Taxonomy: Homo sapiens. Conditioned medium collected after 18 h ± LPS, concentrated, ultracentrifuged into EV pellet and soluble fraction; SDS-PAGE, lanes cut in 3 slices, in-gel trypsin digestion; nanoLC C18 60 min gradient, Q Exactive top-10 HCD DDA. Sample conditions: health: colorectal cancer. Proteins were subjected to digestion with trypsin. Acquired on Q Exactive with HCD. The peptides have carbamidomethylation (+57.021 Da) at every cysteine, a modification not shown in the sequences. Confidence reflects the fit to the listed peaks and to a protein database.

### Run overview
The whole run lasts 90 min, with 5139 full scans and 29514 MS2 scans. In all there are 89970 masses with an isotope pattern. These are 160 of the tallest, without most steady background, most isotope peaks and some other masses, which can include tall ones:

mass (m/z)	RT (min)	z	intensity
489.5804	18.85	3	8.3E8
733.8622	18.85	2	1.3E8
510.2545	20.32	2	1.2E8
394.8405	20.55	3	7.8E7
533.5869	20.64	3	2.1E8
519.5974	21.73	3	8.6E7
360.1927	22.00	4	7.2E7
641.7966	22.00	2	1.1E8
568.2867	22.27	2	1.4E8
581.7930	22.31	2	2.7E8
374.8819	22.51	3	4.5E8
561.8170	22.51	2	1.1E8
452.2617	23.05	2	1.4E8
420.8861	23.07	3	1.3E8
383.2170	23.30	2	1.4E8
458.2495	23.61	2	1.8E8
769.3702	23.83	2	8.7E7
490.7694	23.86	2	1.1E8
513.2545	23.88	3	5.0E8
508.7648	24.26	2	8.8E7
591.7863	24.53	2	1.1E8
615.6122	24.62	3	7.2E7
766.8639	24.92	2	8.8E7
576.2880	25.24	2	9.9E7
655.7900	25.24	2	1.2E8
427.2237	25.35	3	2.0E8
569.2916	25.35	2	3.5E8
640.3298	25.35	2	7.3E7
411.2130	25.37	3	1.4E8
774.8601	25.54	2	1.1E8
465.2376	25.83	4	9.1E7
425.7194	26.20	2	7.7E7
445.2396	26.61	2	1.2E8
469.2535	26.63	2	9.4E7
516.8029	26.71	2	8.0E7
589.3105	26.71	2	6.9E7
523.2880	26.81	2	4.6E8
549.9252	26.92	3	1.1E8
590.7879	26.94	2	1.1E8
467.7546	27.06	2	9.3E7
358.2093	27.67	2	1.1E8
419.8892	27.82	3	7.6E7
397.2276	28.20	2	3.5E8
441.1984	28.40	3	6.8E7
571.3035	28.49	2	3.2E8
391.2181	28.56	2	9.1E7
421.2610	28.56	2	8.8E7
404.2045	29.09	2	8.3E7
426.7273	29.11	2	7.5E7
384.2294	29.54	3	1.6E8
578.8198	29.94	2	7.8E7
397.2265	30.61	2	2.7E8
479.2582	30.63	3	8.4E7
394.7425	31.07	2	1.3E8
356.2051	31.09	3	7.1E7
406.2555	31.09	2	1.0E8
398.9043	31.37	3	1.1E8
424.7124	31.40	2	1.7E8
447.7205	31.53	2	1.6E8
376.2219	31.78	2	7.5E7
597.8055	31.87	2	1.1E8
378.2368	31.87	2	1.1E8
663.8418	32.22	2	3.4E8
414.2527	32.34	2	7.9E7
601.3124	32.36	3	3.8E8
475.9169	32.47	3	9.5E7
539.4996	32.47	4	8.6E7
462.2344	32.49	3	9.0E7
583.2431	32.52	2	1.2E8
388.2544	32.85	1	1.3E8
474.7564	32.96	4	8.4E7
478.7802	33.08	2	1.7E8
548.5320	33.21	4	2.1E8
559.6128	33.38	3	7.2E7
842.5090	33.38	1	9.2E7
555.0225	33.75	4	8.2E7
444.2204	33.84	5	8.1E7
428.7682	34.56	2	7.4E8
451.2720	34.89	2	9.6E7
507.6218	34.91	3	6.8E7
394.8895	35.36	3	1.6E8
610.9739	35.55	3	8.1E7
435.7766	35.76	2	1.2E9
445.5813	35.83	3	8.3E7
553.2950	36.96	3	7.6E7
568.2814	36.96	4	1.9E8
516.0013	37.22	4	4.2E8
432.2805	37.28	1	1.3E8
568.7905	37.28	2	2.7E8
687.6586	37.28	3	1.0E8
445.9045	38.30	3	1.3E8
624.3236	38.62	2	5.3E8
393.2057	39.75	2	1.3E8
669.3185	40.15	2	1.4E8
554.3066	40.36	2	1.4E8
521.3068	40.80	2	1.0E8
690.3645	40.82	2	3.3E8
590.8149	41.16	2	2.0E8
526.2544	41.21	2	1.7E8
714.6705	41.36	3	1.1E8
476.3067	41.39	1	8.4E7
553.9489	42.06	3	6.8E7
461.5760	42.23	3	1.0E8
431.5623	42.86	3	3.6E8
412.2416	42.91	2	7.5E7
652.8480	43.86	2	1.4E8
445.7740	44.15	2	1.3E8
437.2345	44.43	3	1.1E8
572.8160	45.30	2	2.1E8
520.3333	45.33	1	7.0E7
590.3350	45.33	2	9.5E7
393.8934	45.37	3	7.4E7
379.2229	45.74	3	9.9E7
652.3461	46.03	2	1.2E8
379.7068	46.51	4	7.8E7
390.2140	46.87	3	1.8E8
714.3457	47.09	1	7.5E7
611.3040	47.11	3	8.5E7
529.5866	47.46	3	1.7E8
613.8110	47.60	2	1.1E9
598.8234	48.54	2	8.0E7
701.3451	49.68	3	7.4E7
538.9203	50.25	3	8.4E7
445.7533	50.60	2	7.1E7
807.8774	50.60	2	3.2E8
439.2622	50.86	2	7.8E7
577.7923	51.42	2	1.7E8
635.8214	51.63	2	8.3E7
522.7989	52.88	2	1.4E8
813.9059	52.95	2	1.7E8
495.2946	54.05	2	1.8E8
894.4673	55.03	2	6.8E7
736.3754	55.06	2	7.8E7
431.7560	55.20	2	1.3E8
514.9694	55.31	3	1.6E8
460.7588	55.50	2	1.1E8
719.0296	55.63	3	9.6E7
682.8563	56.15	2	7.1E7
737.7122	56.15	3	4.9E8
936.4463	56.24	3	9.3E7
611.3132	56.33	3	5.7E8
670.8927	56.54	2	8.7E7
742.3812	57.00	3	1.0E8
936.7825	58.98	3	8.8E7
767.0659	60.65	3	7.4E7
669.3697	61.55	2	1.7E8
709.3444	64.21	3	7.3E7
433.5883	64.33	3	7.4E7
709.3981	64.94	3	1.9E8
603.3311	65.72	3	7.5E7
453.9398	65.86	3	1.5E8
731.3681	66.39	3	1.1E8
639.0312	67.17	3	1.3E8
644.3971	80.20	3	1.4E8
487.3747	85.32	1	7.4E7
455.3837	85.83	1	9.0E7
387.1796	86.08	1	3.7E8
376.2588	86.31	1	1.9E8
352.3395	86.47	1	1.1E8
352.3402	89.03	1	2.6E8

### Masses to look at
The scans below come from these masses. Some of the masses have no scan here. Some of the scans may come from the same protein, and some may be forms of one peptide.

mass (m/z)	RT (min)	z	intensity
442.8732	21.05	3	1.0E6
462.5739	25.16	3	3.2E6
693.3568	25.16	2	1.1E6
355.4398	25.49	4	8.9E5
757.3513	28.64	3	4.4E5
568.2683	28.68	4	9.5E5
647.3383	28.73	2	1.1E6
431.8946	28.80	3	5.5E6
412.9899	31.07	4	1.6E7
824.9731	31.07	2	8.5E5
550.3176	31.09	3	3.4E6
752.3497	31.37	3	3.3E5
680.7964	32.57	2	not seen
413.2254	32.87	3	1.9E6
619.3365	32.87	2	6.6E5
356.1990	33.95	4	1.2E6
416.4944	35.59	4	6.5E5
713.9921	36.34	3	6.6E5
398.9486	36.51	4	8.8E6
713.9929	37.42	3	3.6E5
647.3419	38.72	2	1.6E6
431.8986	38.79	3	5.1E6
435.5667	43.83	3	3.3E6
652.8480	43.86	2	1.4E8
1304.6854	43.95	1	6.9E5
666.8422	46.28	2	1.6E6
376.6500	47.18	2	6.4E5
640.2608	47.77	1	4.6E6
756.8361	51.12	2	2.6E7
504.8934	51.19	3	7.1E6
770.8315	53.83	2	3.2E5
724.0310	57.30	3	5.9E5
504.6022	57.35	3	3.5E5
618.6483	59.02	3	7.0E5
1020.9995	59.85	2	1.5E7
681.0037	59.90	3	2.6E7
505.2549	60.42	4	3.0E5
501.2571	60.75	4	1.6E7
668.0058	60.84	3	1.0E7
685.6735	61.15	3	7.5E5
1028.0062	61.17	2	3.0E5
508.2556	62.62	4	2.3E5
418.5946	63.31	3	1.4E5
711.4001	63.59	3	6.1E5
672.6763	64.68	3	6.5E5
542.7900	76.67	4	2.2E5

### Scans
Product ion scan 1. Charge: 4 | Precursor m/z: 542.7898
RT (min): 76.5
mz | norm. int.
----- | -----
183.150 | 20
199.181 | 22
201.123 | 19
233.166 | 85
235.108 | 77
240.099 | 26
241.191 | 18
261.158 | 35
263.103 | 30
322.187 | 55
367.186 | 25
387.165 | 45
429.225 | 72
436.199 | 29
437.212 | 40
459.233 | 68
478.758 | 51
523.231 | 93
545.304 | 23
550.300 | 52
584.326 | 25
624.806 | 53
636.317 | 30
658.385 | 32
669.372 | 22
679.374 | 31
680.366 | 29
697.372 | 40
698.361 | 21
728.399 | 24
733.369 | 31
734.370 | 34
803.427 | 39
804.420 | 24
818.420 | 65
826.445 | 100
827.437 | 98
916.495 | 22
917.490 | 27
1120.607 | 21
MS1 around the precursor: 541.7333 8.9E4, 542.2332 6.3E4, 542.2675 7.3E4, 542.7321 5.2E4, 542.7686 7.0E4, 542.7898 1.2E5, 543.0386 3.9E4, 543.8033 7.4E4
Annotation: 436.199: y4, 523.231: y5 +S, 636.317: y6 +L, 733.369: y7 +P, 367.186: y7 2+, 263.103: b2 +DF, 1120.607: b10, 459.233: y5-CH4SO, 669.372: y7-CH4SO, 235.108: a2, 734.370: y7 iso1
Proposed sequence: DFQPVLHLVALNSPLSGGM[Oxidation]R selected as M+1
Confidence in the match: strong
Runners-up: none found

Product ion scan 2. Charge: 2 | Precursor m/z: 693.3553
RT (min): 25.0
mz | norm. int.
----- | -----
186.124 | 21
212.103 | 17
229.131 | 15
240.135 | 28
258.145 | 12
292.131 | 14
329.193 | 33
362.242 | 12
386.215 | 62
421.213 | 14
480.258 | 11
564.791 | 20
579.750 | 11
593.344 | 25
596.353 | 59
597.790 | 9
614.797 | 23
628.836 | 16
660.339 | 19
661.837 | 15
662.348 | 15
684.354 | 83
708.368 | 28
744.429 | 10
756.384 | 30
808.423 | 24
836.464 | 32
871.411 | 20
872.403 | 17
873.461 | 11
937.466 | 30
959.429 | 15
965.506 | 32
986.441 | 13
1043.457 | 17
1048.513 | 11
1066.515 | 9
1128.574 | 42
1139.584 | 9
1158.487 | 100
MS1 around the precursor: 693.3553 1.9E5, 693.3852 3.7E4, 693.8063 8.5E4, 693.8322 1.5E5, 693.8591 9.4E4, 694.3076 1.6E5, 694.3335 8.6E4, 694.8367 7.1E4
Annotation: 480.258: y4, 593.344: y5 +I, 708.368: y6 +D, 836.464: y7 +K, 965.506: y8 +E, 1128.574: y9 +Y, 564.791: y9 2+, 628.836: y10 2+ +K, 258.145: b2 +EK, 421.213: b3 +Y, 240.135: b2-H2O, 660.339: b5-H2O, 597.790: b10-NH3 2+, 684.354: p-H2O 2+
Proposed sequence: EKYEKDIAAYR
Confidence in the match: very strong
Runners-up: none found

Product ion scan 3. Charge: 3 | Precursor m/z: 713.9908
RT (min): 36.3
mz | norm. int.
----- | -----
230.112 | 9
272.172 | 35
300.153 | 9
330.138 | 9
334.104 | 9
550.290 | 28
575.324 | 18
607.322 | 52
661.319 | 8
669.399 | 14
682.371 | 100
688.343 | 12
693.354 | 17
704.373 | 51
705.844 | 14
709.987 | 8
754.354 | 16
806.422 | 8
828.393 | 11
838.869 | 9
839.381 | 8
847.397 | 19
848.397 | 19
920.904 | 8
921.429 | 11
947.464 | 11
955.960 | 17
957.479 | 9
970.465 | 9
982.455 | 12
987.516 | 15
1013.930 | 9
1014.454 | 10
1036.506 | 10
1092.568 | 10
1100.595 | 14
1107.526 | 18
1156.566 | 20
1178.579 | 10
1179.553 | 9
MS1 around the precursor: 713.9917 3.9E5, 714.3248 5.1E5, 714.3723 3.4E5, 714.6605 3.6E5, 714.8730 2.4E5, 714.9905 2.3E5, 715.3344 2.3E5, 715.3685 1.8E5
Annotation: 550.290: y4, 1036.506: y8, 1107.526: y9 +A, 1178.579: y10 +A, 754.354: y13 2+ +NNT, 847.397: y14 2+ +W, 920.904: y15 2+ +M[Oxidation], 1013.930: y17 2+ +GE, 300.153: b3 +LGE, 661.319: y5-NH3, 838.869: y14-NH3 2+, 330.138: int(NNT), 334.104: int(GEM[Oxidation])
Proposed sequence: LGEM[Oxidation]WNNTAADDKQPYE[Methyl]K
Confidence in the match: very weak
Runners-up: none found

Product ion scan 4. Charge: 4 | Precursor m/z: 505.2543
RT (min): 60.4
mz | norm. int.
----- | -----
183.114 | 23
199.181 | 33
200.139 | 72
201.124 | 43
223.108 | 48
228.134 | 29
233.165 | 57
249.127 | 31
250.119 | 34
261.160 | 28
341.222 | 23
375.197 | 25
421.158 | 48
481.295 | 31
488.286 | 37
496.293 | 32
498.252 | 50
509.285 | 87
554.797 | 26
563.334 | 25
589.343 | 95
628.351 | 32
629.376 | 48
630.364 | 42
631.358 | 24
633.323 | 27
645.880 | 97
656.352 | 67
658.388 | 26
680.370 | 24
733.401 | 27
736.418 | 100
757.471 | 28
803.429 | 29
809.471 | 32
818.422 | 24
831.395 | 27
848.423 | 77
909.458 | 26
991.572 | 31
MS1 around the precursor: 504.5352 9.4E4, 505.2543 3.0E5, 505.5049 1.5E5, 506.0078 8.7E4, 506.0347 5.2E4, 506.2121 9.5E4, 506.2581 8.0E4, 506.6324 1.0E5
Annotation: no assignments
Proposed sequence: no reliable match

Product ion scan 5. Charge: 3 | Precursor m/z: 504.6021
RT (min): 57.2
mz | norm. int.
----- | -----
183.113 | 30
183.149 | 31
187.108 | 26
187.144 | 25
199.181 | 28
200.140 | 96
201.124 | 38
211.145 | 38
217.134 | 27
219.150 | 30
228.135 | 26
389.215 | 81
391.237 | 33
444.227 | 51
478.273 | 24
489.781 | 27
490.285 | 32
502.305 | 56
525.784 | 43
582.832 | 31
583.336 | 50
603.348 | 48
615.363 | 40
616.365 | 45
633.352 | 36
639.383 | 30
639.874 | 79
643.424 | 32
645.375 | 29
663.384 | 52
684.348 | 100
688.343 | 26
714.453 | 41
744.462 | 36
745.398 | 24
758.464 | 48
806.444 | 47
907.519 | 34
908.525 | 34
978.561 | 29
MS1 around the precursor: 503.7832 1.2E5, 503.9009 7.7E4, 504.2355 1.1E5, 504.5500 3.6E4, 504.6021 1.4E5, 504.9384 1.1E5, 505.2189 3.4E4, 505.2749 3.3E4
Annotation: 391.237: y3 +PFK, 663.384: y6 +SGK, 806.444: y7 +E[Methyl], 525.784: y9 2+ +PF, 502.305: y4-NH3, 645.375: y6-H2O, 444.227: b4-H2O, 688.343: b6-H2O
Proposed sequence: QSVFPFE[Methyl]SGKPFK
Confidence in the match: weak
Runners-up: none found

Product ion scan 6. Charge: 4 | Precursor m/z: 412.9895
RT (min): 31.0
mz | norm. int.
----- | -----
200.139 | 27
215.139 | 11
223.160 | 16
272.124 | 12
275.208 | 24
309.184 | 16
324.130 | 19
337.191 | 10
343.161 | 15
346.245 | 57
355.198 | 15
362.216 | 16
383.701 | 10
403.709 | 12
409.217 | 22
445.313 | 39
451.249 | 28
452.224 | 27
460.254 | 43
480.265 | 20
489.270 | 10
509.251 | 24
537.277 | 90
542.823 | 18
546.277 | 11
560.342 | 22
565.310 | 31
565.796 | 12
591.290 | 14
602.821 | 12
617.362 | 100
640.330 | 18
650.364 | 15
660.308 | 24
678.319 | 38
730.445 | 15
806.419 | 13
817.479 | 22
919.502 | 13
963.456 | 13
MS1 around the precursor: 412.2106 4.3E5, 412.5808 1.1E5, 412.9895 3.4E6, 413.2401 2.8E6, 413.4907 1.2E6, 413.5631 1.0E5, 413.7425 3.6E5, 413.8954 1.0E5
Annotation: 275.208: y2 +KK, 346.245: y3 +A, 445.313: y4 +V, 223.160: y4 2+, 560.342: y5 +D, 617.362: y6 +G, 309.184: y6 2+, 730.445: y7 +I, 817.479: y8 +S, 542.823: y11 2+ +PGL, 362.216: y11 3+, 565.310: b5, 919.502: b9, 460.254: b9 2+, 602.821: b12 2+ +IGD, 451.249: b9-H2O 2+, 200.139: int(AK), 272.124: int(GDV), 324.130: int(GEH), 343.161: int(GDVA), 355.198: int(PGLS), 452.224: int(KGEH)
Proposed sequence: IKGEHPGLSIGDVAKK
Confidence in the match: very strong
Runners-up: none found

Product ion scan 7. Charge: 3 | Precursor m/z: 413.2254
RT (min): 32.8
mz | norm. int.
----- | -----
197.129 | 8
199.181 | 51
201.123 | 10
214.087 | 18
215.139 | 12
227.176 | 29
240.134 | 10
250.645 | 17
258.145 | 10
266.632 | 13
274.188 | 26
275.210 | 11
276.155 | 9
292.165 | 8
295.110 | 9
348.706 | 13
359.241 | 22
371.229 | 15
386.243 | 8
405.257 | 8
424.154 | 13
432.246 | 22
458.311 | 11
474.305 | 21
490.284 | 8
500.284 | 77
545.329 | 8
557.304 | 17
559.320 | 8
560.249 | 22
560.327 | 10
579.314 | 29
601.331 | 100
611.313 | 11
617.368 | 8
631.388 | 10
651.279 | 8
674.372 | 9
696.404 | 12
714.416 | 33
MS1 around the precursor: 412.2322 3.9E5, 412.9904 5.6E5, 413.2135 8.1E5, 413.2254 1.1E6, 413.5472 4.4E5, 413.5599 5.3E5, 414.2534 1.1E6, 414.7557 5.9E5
Annotation: 275.210: y2 +KK, 474.305: y4 +AQ, 295.110: b2 +FM[Oxidation], 424.154: b3 +E, 651.279: b5 +LN, 386.243: y3-NH3
Proposed sequence: FM[Oxidation]ELNLAQKK
Confidence in the match: strong
Runners-up: none found

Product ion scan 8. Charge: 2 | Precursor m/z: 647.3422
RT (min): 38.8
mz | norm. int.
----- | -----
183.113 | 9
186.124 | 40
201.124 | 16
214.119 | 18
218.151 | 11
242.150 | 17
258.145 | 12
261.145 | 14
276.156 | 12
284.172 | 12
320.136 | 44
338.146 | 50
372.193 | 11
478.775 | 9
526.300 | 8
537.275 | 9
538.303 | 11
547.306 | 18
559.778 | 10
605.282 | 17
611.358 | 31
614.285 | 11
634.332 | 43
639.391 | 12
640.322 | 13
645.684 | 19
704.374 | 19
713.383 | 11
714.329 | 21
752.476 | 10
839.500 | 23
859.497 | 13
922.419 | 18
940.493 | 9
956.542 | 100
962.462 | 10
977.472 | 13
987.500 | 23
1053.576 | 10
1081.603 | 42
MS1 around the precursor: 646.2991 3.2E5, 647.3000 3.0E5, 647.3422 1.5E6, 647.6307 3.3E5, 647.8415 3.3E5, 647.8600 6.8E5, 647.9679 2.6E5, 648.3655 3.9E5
Annotation: 218.151: y2 +AK, 859.497: y9, 956.542: y10 +P, 478.775: y10 2+, 547.306: y11 2+ +H, 338.146: b3 +GE[Methyl]H, 977.472: b10, 201.124: y2-NH3, 538.303: y11-H2O 2+, 320.136: b3-H2O, 258.145: int(GLS)
Proposed sequence: GE[Methyl]HPGLSIGDVAK
Confidence in the match: weak
Runners-up: none found

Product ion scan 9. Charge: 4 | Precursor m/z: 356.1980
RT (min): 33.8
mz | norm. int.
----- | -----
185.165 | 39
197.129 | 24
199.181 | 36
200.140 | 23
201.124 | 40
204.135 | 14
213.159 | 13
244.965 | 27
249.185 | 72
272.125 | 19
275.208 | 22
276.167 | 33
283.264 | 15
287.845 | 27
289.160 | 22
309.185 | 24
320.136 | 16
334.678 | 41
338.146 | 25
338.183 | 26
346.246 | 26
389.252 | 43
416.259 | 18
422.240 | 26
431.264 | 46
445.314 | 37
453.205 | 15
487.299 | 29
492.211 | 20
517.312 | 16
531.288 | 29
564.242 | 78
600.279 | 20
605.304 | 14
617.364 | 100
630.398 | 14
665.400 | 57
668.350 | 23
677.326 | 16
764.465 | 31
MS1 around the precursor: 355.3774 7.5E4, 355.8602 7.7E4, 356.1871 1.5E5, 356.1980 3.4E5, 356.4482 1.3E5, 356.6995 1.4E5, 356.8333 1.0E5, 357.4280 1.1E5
Against scan 6, the neutral mass is about 227.17 Da lighter. The peaks in common include scan 6's y2, y3, y4, y6 and y6 2+. Moved by the same mass: that scan's b5 to 338.146 (b3 here).
Annotation: 275.208: y2 +KK, 346.246: y3 +A, 445.314: y4 +V, 617.364: y6 +GD, 309.185: y6 2+, 338.146: b3 +GE[Methyl]H, 605.304: b6 +PGL, 320.136: b3-H2O, 272.125: int(GDV)
Proposed sequence: GE[Methyl]HPGLSIGDVAKK
Confidence in the match: strong
Runners-up: none found

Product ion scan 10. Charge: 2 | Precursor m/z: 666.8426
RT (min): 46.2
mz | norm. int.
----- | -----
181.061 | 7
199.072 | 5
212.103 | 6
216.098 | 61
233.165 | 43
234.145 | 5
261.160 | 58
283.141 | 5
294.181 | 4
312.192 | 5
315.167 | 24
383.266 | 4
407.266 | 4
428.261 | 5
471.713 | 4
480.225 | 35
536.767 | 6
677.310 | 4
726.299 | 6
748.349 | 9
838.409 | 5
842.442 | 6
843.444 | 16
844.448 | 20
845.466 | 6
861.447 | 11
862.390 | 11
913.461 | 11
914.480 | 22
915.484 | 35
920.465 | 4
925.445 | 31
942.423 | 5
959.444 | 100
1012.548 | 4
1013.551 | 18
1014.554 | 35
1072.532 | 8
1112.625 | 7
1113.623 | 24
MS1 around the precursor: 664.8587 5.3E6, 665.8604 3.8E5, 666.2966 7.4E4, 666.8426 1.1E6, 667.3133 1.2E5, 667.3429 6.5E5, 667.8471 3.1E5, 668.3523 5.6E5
Annotation: 234.145: y2 +SK, 677.310: y6, 748.349: y7 +A, 862.390: y8 +N, 959.444: y9 +P, 480.225: y9 2+, 1072.532: y10 +I, 536.767: y10 2+, 261.160: b2 +FL, 942.423: y9-NH3, 471.713: y9-NH3 2+, 233.165: a2, 212.103: int(PN), 283.141: int(PNA)
Proposed sequence: FLIPNAS[Formyl]QAESK
Confidence in the match: moderate
Runners-up: none found

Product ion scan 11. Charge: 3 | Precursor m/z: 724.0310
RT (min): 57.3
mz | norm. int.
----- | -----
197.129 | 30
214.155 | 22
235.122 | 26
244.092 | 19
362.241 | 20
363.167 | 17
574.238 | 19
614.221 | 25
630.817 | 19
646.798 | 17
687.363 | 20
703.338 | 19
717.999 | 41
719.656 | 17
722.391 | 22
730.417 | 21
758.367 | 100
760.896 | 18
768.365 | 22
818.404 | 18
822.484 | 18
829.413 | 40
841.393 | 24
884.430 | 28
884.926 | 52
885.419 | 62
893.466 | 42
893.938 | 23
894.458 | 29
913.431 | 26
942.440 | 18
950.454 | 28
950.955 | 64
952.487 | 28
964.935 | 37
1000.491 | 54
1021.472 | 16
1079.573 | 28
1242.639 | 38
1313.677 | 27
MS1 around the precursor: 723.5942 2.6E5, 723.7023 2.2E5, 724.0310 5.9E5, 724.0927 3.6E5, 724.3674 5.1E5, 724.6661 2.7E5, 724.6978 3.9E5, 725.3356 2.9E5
Annotation: 362.241: y3 +SKK, 822.484: y7, 1079.573: y9 +QE, 1242.639: y10 +Y, 1313.677: y11 +A, 829.413: y14 2+ +SQ[Deamidated]Q, 950.955: y16 2+ +DQ, 1000.491: y17 2+ +V, 884.430: y15-H2O 2+, 884.926: y15-NH3 2+, 942.440: y16-NH3 2+, 363.167: int(QAY), 885.419: y15-NH3 2+ iso1
Proposed sequence: GIVDQSQ[Deamidated]QAYQEAFEISKK
Confidence in the match: weak
Runners-up: GIVDQSQQ[Deamidated]AYQEAFEISKK (very weak)

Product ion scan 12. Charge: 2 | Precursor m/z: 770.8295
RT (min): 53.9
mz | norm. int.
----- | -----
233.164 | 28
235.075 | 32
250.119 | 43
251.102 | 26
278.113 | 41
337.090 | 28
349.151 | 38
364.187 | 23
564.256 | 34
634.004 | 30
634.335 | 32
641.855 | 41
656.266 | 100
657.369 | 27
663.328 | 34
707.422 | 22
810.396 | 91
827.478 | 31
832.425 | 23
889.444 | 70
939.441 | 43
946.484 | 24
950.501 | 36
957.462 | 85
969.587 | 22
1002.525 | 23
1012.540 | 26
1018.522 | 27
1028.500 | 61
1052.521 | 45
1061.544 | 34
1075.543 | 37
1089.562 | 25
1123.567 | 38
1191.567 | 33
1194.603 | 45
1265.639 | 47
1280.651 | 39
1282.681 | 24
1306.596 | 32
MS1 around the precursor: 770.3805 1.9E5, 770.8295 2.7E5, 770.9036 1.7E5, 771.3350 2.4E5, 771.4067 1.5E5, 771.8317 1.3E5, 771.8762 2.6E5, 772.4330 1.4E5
Annotation: 564.256: y4, 663.328: y5 +V, 810.396: y6 +F, 957.462: y7 +F, 1028.500: y8 +A, 1191.567: y9 +Y, 1306.596: y10 +S[Formyl], 235.075: b2 +M[Oxidation]S
Proposed sequence: M[Oxidation]SS[Formyl]YAFFVQTCR
Confidence in the match: strong
Runners-up: none found

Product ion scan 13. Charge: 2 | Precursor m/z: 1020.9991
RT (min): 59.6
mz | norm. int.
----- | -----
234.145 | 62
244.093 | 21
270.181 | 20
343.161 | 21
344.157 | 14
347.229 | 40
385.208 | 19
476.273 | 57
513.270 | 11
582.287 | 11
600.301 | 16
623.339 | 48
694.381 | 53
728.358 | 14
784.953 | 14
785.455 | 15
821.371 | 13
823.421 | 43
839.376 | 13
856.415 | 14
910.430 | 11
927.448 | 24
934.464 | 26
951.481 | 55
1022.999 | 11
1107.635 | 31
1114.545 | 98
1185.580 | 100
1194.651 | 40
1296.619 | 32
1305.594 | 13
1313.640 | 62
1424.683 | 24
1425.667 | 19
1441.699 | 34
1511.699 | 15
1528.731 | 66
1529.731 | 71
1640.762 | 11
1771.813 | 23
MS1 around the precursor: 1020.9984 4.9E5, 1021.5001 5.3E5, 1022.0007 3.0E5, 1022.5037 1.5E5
Annotation: 234.145: y2 +SK, 347.229: y3 +I, 476.273: y4 +E, 623.339: y5 +F, 694.381: y6 +A, 823.421: y7 +E, 951.481: y8 +Q, 1114.545: y9 +Y, 1185.580: y10 +A, 1313.640: y11 +Q, 1441.699: y12 +Q, 1528.731: y13 +S, 1771.813: y15 +DQ, 270.181: b3 +GIV, 385.208: b4 +D, 513.270: b5 +Q, 600.301: b6 +S, 728.358: b7 +Q, 856.415: b8 +Q, 927.448: b9 +A, 1296.619: y11-NH3, 1424.683: y12-NH3, 1511.699: y13-NH3, 582.287: b6-H2O, 910.430: b9-NH3, 244.093: int(DQ), 343.161: int(VDQ), 344.157: int(QSQ), 1529.731: y13 iso1
Proposed sequence: GIVDQSQQAYQEAFEISK
Confidence in the match: very strong
Runners-up: none found

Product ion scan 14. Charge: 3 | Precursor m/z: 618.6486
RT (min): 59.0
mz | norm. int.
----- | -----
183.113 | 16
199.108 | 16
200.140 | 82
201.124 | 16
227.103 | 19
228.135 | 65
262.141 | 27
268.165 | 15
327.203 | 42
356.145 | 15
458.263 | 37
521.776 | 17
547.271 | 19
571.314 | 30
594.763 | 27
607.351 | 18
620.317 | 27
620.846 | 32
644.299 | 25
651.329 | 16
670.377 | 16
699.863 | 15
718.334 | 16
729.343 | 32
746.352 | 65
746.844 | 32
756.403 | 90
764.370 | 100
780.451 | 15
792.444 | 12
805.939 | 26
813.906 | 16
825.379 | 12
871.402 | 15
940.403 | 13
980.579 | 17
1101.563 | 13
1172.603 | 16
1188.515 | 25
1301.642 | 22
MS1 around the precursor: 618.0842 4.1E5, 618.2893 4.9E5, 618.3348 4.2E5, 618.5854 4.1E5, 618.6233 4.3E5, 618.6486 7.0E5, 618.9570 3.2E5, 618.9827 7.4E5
Annotation: 607.351: y5, 1101.563: y9, 1172.603: y10 +A, 1301.642: y11 +E, 651.329: y11 2+, 764.370: y13 2+ +PE, 813.906: y14 2+ +V, 228.135: b2 +NL, 327.203: b3 +V, 200.140: a2, 356.145: int(PEE)
Proposed sequence: NLVPEEADEHLFALEK
Confidence in the match: strong
Runners-up: none found

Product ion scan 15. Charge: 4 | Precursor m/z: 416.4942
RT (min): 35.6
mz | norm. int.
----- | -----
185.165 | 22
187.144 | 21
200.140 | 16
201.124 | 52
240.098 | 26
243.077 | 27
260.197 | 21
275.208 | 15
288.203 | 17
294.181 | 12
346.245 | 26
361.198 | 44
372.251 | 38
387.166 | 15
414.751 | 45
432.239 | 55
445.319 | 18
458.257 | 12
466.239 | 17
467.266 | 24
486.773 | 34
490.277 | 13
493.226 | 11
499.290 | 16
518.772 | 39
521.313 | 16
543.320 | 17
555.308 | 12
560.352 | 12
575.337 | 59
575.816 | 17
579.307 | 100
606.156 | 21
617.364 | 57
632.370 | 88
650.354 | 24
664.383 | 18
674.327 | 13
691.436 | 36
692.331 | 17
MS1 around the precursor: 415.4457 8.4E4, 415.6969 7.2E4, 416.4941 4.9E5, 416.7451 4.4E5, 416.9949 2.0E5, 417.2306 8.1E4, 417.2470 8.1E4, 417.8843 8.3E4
Annotation: 275.208: y2 +KK, 346.245: y3 +A, 445.319: y4 +V, 617.364: y6 +GD, 467.266: b9 2+, 543.320: y5-NH3, 458.257: b9-H2O 2+, 650.354: b13-H2O 2+
Proposed sequence: IKGE[Methyl]HPGLSIGDVAKK
Confidence in the match: very weak
Runners-up: none found

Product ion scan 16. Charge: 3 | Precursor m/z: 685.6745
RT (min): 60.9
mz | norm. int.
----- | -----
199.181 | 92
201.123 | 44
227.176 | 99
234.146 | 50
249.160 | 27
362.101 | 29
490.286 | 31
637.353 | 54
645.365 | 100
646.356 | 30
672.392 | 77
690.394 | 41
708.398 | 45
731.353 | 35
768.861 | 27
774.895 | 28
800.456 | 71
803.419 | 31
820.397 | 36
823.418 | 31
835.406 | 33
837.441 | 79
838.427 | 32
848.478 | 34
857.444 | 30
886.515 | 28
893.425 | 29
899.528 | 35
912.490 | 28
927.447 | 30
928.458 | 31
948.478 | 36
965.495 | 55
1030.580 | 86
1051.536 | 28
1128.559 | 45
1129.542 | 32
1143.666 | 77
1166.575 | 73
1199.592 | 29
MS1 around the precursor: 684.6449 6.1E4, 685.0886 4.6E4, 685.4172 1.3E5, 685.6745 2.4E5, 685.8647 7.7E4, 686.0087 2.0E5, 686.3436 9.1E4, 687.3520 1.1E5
Compared with scan 13, the neutral mass is about 14.02 Da heavier. Recurring here: scan 13's b9 and y2. Moved by the same mass: scan 13's y4 to 490.286, y5 to 637.353, y6 to 708.398, y7 to 837.441, y8 to 965.495.
Annotation: 234.146: y2 +SK, 490.286: y4 +E[Methyl]I, 637.353: y5 +F, 708.398: y6 +A, 837.441: y7 +E, 965.495: y8 +Q, 1128.559: y9 +Y, 1199.592: y10 +A, 893.425: y15 2+, 927.447: b9, 690.394: y6-H2O, 820.397: y7-NH3, 948.478: y8-NH3, 928.458: b9 iso1
Proposed sequence: GIVDQSQQAYQEAFE[Methyl]ISK
Confidence in the match: strong
Runners-up: none found

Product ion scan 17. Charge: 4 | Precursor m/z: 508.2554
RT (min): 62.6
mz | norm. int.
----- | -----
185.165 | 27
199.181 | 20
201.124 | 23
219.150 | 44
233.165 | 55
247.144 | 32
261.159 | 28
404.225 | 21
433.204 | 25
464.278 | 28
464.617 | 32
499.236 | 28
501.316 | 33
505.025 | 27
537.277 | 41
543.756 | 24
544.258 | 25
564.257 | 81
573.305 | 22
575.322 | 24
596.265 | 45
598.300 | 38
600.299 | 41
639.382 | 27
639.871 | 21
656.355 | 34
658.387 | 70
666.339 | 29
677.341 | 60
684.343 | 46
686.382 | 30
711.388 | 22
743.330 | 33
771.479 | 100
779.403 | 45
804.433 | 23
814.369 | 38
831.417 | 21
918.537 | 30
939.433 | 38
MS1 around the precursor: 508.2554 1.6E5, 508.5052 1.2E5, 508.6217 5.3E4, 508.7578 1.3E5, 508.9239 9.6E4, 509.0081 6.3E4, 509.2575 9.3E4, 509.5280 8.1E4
Annotation: 779.403: y6, 939.433: y7 +C, 543.756: y8 2+ +F, 600.299: y9 2+ +L, 537.277: b5, 684.343: b6 +F, 831.417: b7 +F, 666.339: b6-H2O, 656.355: a6, 544.258: y8 2+ iso1
Proposed sequence: RPPS[Formyl]AFFLFCSEYRPK
Confidence in the match: very weak
Runners-up: [Formyl]-RPPSAFFLFCSEYRPK (very weak)

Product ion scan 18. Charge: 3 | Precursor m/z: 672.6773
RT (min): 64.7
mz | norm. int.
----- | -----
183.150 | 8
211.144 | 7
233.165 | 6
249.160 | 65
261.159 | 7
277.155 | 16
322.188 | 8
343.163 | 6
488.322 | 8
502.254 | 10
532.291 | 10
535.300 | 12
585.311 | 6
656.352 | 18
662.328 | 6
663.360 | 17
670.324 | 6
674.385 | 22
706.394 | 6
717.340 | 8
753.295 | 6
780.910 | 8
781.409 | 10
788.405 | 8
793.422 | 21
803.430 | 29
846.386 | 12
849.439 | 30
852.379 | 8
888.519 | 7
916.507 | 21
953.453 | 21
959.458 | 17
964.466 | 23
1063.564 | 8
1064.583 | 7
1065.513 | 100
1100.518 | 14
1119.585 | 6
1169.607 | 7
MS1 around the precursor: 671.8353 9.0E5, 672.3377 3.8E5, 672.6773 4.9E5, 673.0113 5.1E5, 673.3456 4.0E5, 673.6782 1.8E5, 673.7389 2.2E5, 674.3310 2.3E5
Annotation: 706.394: y5, 793.422: y6 +S, 953.453: y7 +C, 1100.518: y8 +F, 656.352: b6, 803.430: b7 +F, 916.507: b8 +L, 1063.564: b9 +F, 532.291: b9 2+
Proposed sequence: RPPSAFFLFCSE[Methyl]YRPK
Confidence in the match: very weak
Runners-up: RPPSAFFLFCSEYR[Methyl]PK (very weak)

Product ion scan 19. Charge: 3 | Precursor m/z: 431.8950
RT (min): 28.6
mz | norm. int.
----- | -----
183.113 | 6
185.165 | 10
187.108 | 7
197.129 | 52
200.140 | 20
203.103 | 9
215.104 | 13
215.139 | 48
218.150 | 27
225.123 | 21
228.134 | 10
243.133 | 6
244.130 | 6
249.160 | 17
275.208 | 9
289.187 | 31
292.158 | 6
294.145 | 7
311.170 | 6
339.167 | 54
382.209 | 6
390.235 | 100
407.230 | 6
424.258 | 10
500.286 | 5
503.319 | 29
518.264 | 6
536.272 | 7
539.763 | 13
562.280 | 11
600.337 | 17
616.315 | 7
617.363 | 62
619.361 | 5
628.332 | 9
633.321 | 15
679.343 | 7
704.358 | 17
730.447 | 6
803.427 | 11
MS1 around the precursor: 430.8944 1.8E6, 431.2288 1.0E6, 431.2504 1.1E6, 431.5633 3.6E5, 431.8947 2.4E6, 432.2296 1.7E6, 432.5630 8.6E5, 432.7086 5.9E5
Annotation: 275.208: y2 +KK, 390.235: y3 +D, 562.280: y5 +GD, 633.321: y6 +A, 704.358: y7 +A, 803.427: y8 +V, 187.108: y3-NH3 2+, 244.130: y4-H2O 2+, 249.160: a2
Proposed sequence: YLAE[Methyl]VAAGDDKK
Confidence in the match: strong
Runners-up: none found

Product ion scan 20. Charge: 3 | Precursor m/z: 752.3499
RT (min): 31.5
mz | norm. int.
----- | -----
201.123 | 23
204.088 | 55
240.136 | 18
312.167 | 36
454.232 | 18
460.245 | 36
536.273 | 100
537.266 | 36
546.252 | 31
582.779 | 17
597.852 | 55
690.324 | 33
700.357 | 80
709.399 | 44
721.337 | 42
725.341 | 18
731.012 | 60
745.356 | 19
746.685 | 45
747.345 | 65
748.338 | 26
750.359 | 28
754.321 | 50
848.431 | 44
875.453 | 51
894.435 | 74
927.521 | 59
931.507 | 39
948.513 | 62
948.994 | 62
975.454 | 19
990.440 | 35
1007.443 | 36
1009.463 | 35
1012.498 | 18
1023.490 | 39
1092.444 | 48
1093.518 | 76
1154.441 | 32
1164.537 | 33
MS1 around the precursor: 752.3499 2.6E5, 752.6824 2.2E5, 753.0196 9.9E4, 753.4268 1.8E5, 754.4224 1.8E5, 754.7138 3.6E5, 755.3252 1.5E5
Annotation: 536.273: y4, 454.232: y7 2+ +DKQ, 1093.518: y9 +AD, 1164.537: y10 +A, 582.779: y10 2+, 690.324: y12 2+ +NT, 1007.443: y17 2+, 990.440: b8, 546.252: b9 2+ +T, 746.685: p-NH3 3+
Proposed sequence: KLGEM[Oxidation]WN[Deamidated]NTAADDKQPYEK
Confidence in the match: weak
Runners-up: KLGEM[Oxidation]WNN[Deamidated]TAADDKQPYEK (very weak); KLGEMW[Oxidation]N[Deamidated]NTAADDKQPYEK (very weak)

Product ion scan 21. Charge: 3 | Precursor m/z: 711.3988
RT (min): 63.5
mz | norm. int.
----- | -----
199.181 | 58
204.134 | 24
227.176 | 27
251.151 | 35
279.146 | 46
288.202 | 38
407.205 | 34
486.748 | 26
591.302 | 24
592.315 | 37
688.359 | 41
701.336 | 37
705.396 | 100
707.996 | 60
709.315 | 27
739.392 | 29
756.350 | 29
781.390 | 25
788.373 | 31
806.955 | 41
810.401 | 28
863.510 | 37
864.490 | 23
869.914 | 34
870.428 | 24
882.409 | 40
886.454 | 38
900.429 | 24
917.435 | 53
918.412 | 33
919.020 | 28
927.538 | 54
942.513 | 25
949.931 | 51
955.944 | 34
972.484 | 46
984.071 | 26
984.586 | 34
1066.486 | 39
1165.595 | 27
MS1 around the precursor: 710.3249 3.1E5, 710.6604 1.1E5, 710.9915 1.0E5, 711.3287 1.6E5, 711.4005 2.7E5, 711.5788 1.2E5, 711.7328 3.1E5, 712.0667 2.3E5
Annotation: 204.134: y2 +GK, 806.955: y14 2+, 863.510: y15 2+ +L, 927.538: y16 2+ +Q, 984.071: y17 2+ +L, 279.146: b2 +[Formyl]-HL, 407.205: b3 +Q, 919.020: y16-NH3 2+, 251.151: a2, 705.396: p-H2O 3+
Proposed sequence: [Formyl]-HLQLAIRNDEELNKLLGK
Confidence in the match: very weak
Runners-up: none found

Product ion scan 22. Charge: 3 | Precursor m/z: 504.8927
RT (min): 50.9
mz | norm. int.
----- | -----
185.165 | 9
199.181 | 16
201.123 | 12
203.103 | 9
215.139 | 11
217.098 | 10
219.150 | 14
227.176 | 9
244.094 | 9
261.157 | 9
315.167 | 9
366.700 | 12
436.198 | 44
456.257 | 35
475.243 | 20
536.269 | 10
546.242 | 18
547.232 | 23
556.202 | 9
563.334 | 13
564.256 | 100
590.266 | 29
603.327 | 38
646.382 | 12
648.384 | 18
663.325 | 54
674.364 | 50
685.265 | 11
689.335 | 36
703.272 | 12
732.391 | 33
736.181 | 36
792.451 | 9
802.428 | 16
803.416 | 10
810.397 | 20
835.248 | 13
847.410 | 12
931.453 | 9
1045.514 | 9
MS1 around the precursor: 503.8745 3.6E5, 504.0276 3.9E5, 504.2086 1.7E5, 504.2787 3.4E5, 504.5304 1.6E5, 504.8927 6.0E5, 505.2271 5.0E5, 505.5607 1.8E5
Against scan 12, the neutral mass is about 27.99 Da lighter. Shared peaks include that scan's y4, y5 and y6.
Annotation: 436.198: y3 +TCR, 564.256: y4 +Q, 663.325: y5 +V, 810.397: y6 +F, 556.202: b5, 703.272: b6 +F, 546.242: y4-H2O, 547.232: y4-NH3, 685.265: b6-H2O
Proposed sequence: M[Oxidation]SSYAFFVQTCR
Confidence in the match: strong
Runners-up: none found

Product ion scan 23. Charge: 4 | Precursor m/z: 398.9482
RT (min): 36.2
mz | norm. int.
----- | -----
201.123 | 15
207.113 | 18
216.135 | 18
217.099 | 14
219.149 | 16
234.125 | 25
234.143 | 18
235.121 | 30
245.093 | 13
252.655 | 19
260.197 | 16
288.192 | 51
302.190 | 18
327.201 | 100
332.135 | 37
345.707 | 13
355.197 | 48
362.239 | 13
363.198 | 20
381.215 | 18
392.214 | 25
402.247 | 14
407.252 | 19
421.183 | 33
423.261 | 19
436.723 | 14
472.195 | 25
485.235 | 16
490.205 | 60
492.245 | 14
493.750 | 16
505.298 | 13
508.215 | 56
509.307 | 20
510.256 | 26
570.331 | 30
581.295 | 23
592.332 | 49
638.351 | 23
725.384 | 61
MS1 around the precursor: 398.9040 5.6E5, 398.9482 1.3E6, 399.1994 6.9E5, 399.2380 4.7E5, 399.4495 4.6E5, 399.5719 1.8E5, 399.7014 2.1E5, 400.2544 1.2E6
Annotation: 362.239: y3 +SKK, 509.307: y4 +F, 638.351: y5 +E, 725.384: y6 +S, 363.198: y6 2+, 493.750: y8 2+ +NF, 235.121: b2 +HP, 421.183: b4 +DA, 508.215: b5 +S, 485.235: y8-NH3 2+, 332.135: b3-H2O, 490.205: b5-H2O, 492.245: int(EFSK)
Proposed sequence: HPDASVNFSEFSKK
Confidence in the match: very strong
Runners-up: none found

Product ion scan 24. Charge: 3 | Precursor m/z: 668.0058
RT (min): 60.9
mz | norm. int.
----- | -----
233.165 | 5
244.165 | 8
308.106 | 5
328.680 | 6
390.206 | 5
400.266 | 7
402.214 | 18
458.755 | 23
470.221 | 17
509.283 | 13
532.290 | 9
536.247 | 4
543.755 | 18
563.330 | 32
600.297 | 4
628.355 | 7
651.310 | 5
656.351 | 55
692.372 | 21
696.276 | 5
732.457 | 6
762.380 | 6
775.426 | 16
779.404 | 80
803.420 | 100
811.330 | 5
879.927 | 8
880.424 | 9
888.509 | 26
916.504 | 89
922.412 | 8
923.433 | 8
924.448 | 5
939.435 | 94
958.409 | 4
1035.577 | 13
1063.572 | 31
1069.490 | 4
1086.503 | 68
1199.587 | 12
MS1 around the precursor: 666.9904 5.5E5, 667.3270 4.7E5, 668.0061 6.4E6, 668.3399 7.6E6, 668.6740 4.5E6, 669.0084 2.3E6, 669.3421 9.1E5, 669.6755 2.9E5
Annotation: 244.165: y2 +PK, 400.266: y3 +R, 563.330: y4 +Y, 692.372: y5 +E, 779.404: y6 +S, 390.206: y6 2+, 939.435: y7 +C, 470.221: y7 2+, 1086.503: y8 +F, 543.755: y8 2+, 1199.587: y9 +L, 600.297: y9 2+, 509.283: b5, 656.351: b6 +F, 328.680: b6 2+, 803.420: b7 +F, 402.214: b7 2+, 916.504: b8 +L, 458.755: b8 2+, 1063.572: b9 +F, 532.290: b9 2+, 879.927: b14 2+, 762.380: y6-NH3, 922.412: y7-NH3, 628.355: a6, 775.426: a7, 888.509: a8, 1035.577: a9, 308.106: int(FC), 536.247: int(SEYR), 880.424: b14 2+ iso1
Proposed sequence: RPPSAFFLFCSEYRPK
Confidence in the match: very strong
Runners-up: none found

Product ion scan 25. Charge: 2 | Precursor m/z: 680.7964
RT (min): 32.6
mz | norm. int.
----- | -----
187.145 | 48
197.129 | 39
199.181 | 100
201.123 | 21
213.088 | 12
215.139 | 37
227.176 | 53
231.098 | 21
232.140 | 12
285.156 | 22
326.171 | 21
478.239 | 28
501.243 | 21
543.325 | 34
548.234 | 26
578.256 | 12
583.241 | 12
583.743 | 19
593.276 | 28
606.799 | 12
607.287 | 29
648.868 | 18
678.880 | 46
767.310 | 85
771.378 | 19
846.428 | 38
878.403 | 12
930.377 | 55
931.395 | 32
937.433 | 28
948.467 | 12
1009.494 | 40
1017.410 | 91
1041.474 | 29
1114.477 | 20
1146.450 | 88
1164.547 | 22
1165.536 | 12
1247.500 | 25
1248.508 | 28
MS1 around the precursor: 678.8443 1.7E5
Annotation: 478.239: y3 +TW[Oxidation]R, 607.287: y4 +E, 767.310: y5 +C, 930.377: y6 +Y, 1017.410: y7 +S, 1146.450: y8 +E, 1247.500: y9 +T, 215.139: b2 +LT, 197.129: b2-H2O, 326.171: b3-H2O, 187.145: a2, 213.088: int(TE-H2O), 231.098: int(TE), 1248.508: y9 iso1
Proposed sequence: LTESYCETW[Oxidation]R
Confidence in the match: moderate
Runners-up: none found

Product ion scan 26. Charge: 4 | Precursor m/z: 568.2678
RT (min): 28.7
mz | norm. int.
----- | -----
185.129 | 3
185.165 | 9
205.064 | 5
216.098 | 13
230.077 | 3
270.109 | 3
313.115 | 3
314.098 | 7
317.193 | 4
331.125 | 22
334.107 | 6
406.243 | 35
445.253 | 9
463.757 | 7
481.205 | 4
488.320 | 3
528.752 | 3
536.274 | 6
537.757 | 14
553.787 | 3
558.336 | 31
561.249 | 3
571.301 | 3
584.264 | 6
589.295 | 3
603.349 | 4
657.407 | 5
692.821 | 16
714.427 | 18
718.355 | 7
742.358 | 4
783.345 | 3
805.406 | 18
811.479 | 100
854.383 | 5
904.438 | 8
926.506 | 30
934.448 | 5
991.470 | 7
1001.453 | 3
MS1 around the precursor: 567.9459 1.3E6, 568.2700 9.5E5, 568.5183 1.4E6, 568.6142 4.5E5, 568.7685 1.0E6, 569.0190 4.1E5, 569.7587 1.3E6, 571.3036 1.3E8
Annotation: no assignments
Proposed sequence: no confident match

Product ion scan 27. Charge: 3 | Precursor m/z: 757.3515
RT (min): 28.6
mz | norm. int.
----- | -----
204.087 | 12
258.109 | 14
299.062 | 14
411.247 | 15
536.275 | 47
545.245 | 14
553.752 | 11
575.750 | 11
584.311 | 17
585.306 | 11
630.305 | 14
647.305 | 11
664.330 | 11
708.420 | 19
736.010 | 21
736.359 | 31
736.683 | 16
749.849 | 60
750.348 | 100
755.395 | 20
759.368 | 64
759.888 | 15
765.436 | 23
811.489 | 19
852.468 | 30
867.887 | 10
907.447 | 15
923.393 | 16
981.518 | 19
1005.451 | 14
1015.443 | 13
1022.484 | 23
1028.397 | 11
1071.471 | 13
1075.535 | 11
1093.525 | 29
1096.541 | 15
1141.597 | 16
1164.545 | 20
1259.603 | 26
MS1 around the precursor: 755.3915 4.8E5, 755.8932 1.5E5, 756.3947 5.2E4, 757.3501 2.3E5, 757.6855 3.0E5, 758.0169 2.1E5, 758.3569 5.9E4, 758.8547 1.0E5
Annotation: 536.275: y4, 664.330: y5 +Q, 907.447: y7 +DK, 1022.484: y8 +D, 1093.525: y9 +A, 1164.545: y10 +A, 1071.471: y18 2+, 1005.451: b8, 553.752: b9 2+ +T, 867.887: b15 2+, 647.305: y5-NH3, 545.245: b9-NH3 2+, 258.109: int(AAD)
Proposed sequence: KLGEMW[Dioxidation]NNTAADDKQPYEK
Confidence in the match: very weak
Runners-up: KLGEM[Dioxidation]WNNTAADDKQPYEK (very weak)

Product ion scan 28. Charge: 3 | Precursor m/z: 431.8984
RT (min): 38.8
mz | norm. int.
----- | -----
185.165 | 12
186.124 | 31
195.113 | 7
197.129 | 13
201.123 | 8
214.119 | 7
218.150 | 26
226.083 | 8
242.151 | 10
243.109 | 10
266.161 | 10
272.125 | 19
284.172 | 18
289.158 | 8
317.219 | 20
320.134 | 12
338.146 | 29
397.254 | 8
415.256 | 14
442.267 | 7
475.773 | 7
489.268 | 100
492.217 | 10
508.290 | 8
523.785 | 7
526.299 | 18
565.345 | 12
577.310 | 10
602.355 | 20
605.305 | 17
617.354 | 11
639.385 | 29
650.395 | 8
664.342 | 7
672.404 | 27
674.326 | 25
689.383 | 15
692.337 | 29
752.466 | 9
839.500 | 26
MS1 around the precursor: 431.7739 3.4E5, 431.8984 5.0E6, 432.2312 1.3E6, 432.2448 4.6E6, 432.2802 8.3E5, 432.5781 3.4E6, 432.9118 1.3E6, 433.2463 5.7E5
Compared with scan 9, this peptide measures about 128.09 Da lighter. Shared peaks include that scan's b3 and b6. Shifted by that mass: that scan's y3 to 218.150 (y2 here), y4 to 317.219 (y3 here), y6 to 489.268 (y5 here).
Annotation: 218.150: y2 +AK, 317.219: y3 +V, 489.268: y5 +GD, 602.355: y6 +I, 689.383: y7 +S, 338.146: b3 +GE[Methyl]H, 492.217: b5 +PG, 605.305: b6 +L, 692.337: b7 +S, 201.123: y2-NH3, 320.134: b3-H2O, 674.326: b7-H2O, 577.310: a6, 664.342: a7, 272.125: int(GDV)
Proposed sequence: GE[Methyl]HPGLSIGDVAK
Confidence in the match: strong
Runners-up: none found

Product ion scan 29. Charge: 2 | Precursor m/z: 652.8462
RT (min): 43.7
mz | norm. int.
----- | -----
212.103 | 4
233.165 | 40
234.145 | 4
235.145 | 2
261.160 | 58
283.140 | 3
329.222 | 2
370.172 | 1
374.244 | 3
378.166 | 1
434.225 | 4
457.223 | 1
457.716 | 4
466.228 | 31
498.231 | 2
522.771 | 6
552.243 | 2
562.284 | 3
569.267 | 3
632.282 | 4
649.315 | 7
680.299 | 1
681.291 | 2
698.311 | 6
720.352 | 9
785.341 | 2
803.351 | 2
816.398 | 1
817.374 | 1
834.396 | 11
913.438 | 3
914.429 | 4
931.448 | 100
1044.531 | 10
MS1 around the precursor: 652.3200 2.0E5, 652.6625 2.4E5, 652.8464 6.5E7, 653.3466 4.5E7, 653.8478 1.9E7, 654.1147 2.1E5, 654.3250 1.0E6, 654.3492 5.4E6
Annotation: 234.145: y2 +SK, 434.225: y4 +AE, 562.284: y5 +Q, 649.315: y6 +S, 720.352: y7 +A, 834.396: y8 +N, 931.448: y9 +P, 466.228: y9 2+, 1044.531: y10 +I, 522.771: y10 2+, 261.160: b2 +FL, 374.244: b3 +I, 632.282: y6-NH3, 817.374: y8-NH3, 913.438: y9-H2O, 914.429: y9-NH3, 457.223: y9-H2O 2+, 457.716: y9-NH3 2+, 233.165: a2, 212.103: int(PN), 283.140: int(PNA), 370.172: int(PNAS), 498.231: int(PNASQ), 569.267: int(PNASQA)
Proposed sequence: FLIPNASQAESK
Confidence in the match: very strong
Runners-up: none found

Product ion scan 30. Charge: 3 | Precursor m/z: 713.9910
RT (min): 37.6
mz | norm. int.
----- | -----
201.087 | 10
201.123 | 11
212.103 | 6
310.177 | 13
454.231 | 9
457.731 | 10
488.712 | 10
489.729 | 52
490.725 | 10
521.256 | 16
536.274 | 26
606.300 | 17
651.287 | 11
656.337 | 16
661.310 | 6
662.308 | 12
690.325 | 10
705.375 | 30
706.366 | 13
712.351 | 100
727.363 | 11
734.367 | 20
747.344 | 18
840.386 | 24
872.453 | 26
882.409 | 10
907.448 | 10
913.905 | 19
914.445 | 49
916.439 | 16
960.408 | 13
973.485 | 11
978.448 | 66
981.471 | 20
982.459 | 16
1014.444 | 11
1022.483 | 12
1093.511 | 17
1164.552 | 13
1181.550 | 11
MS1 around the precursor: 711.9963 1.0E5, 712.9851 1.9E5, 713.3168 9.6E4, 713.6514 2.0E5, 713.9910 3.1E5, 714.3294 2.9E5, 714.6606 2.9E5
Annotation: 536.274: y4, 907.448: y7 +DKQ, 454.231: y7 2+, 1022.483: y8 +D, 1093.511: y9 +A, 1164.552: y10 +A, 690.325: y12 2+ +NT, 747.344: y13 2+ +N, 840.386: y14 2+ +W, 913.905: y15 2+ +M[Oxidation]
Proposed sequence: LGE[Methyl]M[Oxidation]WNNTAADDKQPYEK
Confidence in the match: strong
Runners-up: none found

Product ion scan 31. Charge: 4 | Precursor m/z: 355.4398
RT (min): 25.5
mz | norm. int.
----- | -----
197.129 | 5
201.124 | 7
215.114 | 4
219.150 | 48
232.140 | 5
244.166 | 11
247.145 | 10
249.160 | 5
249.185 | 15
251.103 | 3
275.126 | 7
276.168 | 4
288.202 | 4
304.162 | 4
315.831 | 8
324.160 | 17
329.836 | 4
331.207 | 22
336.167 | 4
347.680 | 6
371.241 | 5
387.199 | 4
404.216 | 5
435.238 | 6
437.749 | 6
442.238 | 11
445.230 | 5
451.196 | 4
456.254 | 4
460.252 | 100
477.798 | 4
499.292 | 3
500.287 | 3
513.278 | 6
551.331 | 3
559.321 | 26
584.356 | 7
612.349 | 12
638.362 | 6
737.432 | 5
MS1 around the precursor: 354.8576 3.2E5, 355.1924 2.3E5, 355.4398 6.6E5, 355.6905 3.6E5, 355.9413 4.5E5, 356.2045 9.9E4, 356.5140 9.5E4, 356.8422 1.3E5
Annotation: 638.362: y6, 737.432: y7 +V, 437.749: y8 2+ +H
Proposed sequence: AN[Deamidated]GTTVHVGIHPSK
Confidence in the match: weak
Runners-up: none found

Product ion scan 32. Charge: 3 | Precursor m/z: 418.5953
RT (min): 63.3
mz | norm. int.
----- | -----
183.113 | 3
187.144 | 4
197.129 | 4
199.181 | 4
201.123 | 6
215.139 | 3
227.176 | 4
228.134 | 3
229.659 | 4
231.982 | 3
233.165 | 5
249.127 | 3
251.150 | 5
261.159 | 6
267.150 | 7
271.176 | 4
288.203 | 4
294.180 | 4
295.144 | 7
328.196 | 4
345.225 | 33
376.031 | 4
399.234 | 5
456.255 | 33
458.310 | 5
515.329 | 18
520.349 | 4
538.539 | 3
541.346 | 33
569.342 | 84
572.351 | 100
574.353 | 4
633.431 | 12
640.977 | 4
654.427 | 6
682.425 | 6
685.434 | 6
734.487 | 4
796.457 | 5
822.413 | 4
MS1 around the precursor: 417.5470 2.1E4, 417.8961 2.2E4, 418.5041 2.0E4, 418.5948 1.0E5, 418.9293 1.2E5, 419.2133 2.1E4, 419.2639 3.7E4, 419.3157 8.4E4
Annotation: 288.203: y2 +LR, 345.225: y3 +G, 458.310: y4 +L, 229.659: y4 2+, 515.329: y5 +G, 572.351: y6 +G, 685.434: y7 +L, 399.234: b3 +RLE, 456.255: b4 +G, 569.342: b5 +I, 682.425: b6 +L, 271.176: y2-NH3, 328.196: y3-NH3, 541.346: a5, 654.427: a6, 199.181: int(IL-CO), 227.176: int(IL), 228.134: int(LGG)
Proposed sequence: RLEGILGGLGLR
Confidence in the match: very strong
Runners-up: none found

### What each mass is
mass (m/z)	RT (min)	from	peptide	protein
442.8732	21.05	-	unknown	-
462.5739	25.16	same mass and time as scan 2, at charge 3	EKYEKDIAAYR	HMGB1 (or a close relative)
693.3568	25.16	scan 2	EKYEKDIAAYR	HMGB1 (or a close relative)
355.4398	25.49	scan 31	AN[Deamidated]GTTVHVGIHPSK (uncertain)	RPL26 (or a close relative), if the peptide is right
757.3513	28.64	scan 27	KLGEMW[Dioxidation]NNTAADDKQPYEK (only a guess)	HMGB1, if the peptide is right
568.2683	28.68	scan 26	unknown	-
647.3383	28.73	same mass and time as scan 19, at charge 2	YLAE[Methyl]VAAGDDKK	YWHAZ
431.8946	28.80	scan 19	YLAE[Methyl]VAAGDDKK	YWHAZ
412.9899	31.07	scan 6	IKGEHPGLSIGDVAKK	HMGB1 (or a close relative)
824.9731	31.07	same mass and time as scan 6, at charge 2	IKGEHPGLSIGDVAKK	HMGB1 (or a close relative)
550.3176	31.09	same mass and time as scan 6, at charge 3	IKGEHPGLSIGDVAKK	HMGB1 (or a close relative)
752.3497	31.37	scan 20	KLGEM[Oxidation]WN[Deamidated]NTAADDKQPYEK (only a guess)	HMGB1, if the peptide is right
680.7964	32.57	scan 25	LTESYCETW[Oxidation]R (uncertain)	COL18A1, if the peptide is right
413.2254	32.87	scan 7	FM[Oxidation]ELNLAQKK	VBP1
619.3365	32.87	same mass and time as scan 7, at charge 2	FM[Oxidation]ELNLAQKK	VBP1
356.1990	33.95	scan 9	GE[Methyl]HPGLSIGDVAKK	HMGB1 (or a close relative)
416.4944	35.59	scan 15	IKGE[Methyl]HPGLSIGDVAKK (only a guess)	HMGB1 (or a close relative), if the peptide is right
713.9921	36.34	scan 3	LGEM[Oxidation]WNNTAADDKQPYE[Methyl]K (only a guess)	HMGB1, if the peptide is right
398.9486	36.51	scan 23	HPDASVNFSEFSKK	HMGB1
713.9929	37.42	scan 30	LGE[Methyl]M[Oxidation]WNNTAADDKQPYEK	HMGB1
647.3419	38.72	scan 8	GE[Methyl]HPGLSIGDVAK (only a guess)	HMGB1 (or a close relative), if the peptide is right
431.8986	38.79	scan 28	GE[Methyl]HPGLSIGDVAK	HMGB1 (or a close relative)
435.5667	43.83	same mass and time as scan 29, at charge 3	FLIPNASQAESK	YWHAZ
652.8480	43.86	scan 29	FLIPNASQAESK	YWHAZ
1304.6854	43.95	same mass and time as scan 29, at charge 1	FLIPNASQAESK	YWHAZ
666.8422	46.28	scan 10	FLIPNAS[Formyl]QAESK (uncertain)	YWHAZ, if the peptide is right
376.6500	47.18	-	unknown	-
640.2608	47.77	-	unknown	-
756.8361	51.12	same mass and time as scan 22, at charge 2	M[Oxidation]SSYAFFVQTCR	HMGB1 (or a close relative)
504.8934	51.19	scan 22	M[Oxidation]SSYAFFVQTCR	HMGB1 (or a close relative)
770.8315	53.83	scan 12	M[Oxidation]SS[Formyl]YAFFVQTCR	HMGB1 (or a close relative)
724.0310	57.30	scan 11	GIVDQSQ[Deamidated]QAYQEAFEISKK (site uncertain)	YWHAZ
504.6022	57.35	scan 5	QSVFPFE[Methyl]SGKPFK (only a guess)	LGALS3, if the peptide is right
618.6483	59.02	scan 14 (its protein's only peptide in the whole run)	NLVPEEADEHLFALEK	CHAC2 (rests on one peptide)
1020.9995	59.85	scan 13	GIVDQSQQAYQEAFEISK	YWHAZ
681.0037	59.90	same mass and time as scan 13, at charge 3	GIVDQSQQAYQEAFEISK	YWHAZ
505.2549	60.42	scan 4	unknown	-
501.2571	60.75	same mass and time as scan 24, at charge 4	RPPSAFFLFCSEYRPK	HMGB1
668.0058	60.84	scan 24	RPPSAFFLFCSEYRPK	HMGB1
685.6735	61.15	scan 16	GIVDQSQQAYQEAFE[Methyl]ISK	YWHAZ
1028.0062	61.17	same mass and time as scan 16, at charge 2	GIVDQSQQAYQEAFE[Methyl]ISK	YWHAZ
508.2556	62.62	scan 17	RPPS[Formyl]AFFLFCSEYRPK (only a guess)	HMGB1, if the peptide is right
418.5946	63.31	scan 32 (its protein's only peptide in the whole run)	RLEGILGGLGLR	HDHD3 (rests on one peptide)
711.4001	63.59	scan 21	[Formyl]-HLQLAIRNDEELNKLLGK (only a guess)	H2AC7 (or a close relative), if the peptide is right
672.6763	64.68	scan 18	RPPSAFFLFCSE[Methyl]YRPK (only a guess)	HMGB1, if the peptide is right
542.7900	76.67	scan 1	DFQPVLHLVALNSPLSGGM[Oxidation]R selected as M+1	COL18A1

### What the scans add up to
- Scans 2, 6, 9, 12, 22, 23, 24, 28 and 30: 8 peptides of High mobility group protein B1 (HMGB1, P09429). These scans cover residues 13-24, 31-44, 97-146 and 153-163 of its 215 residues. 5 of the peptides could also come from a close relative. Scans 3, 8, 15, 17, 18, 20 and 27 may belong here too.
- Scans 11, 13, 16, 19 and 29: 4 peptides of 14-3-3 protein zeta/delta (YWHAZ, P63104). These scans cover residues 104-115 and 128-158 of its 245 residues. Scan 10 may belong here too.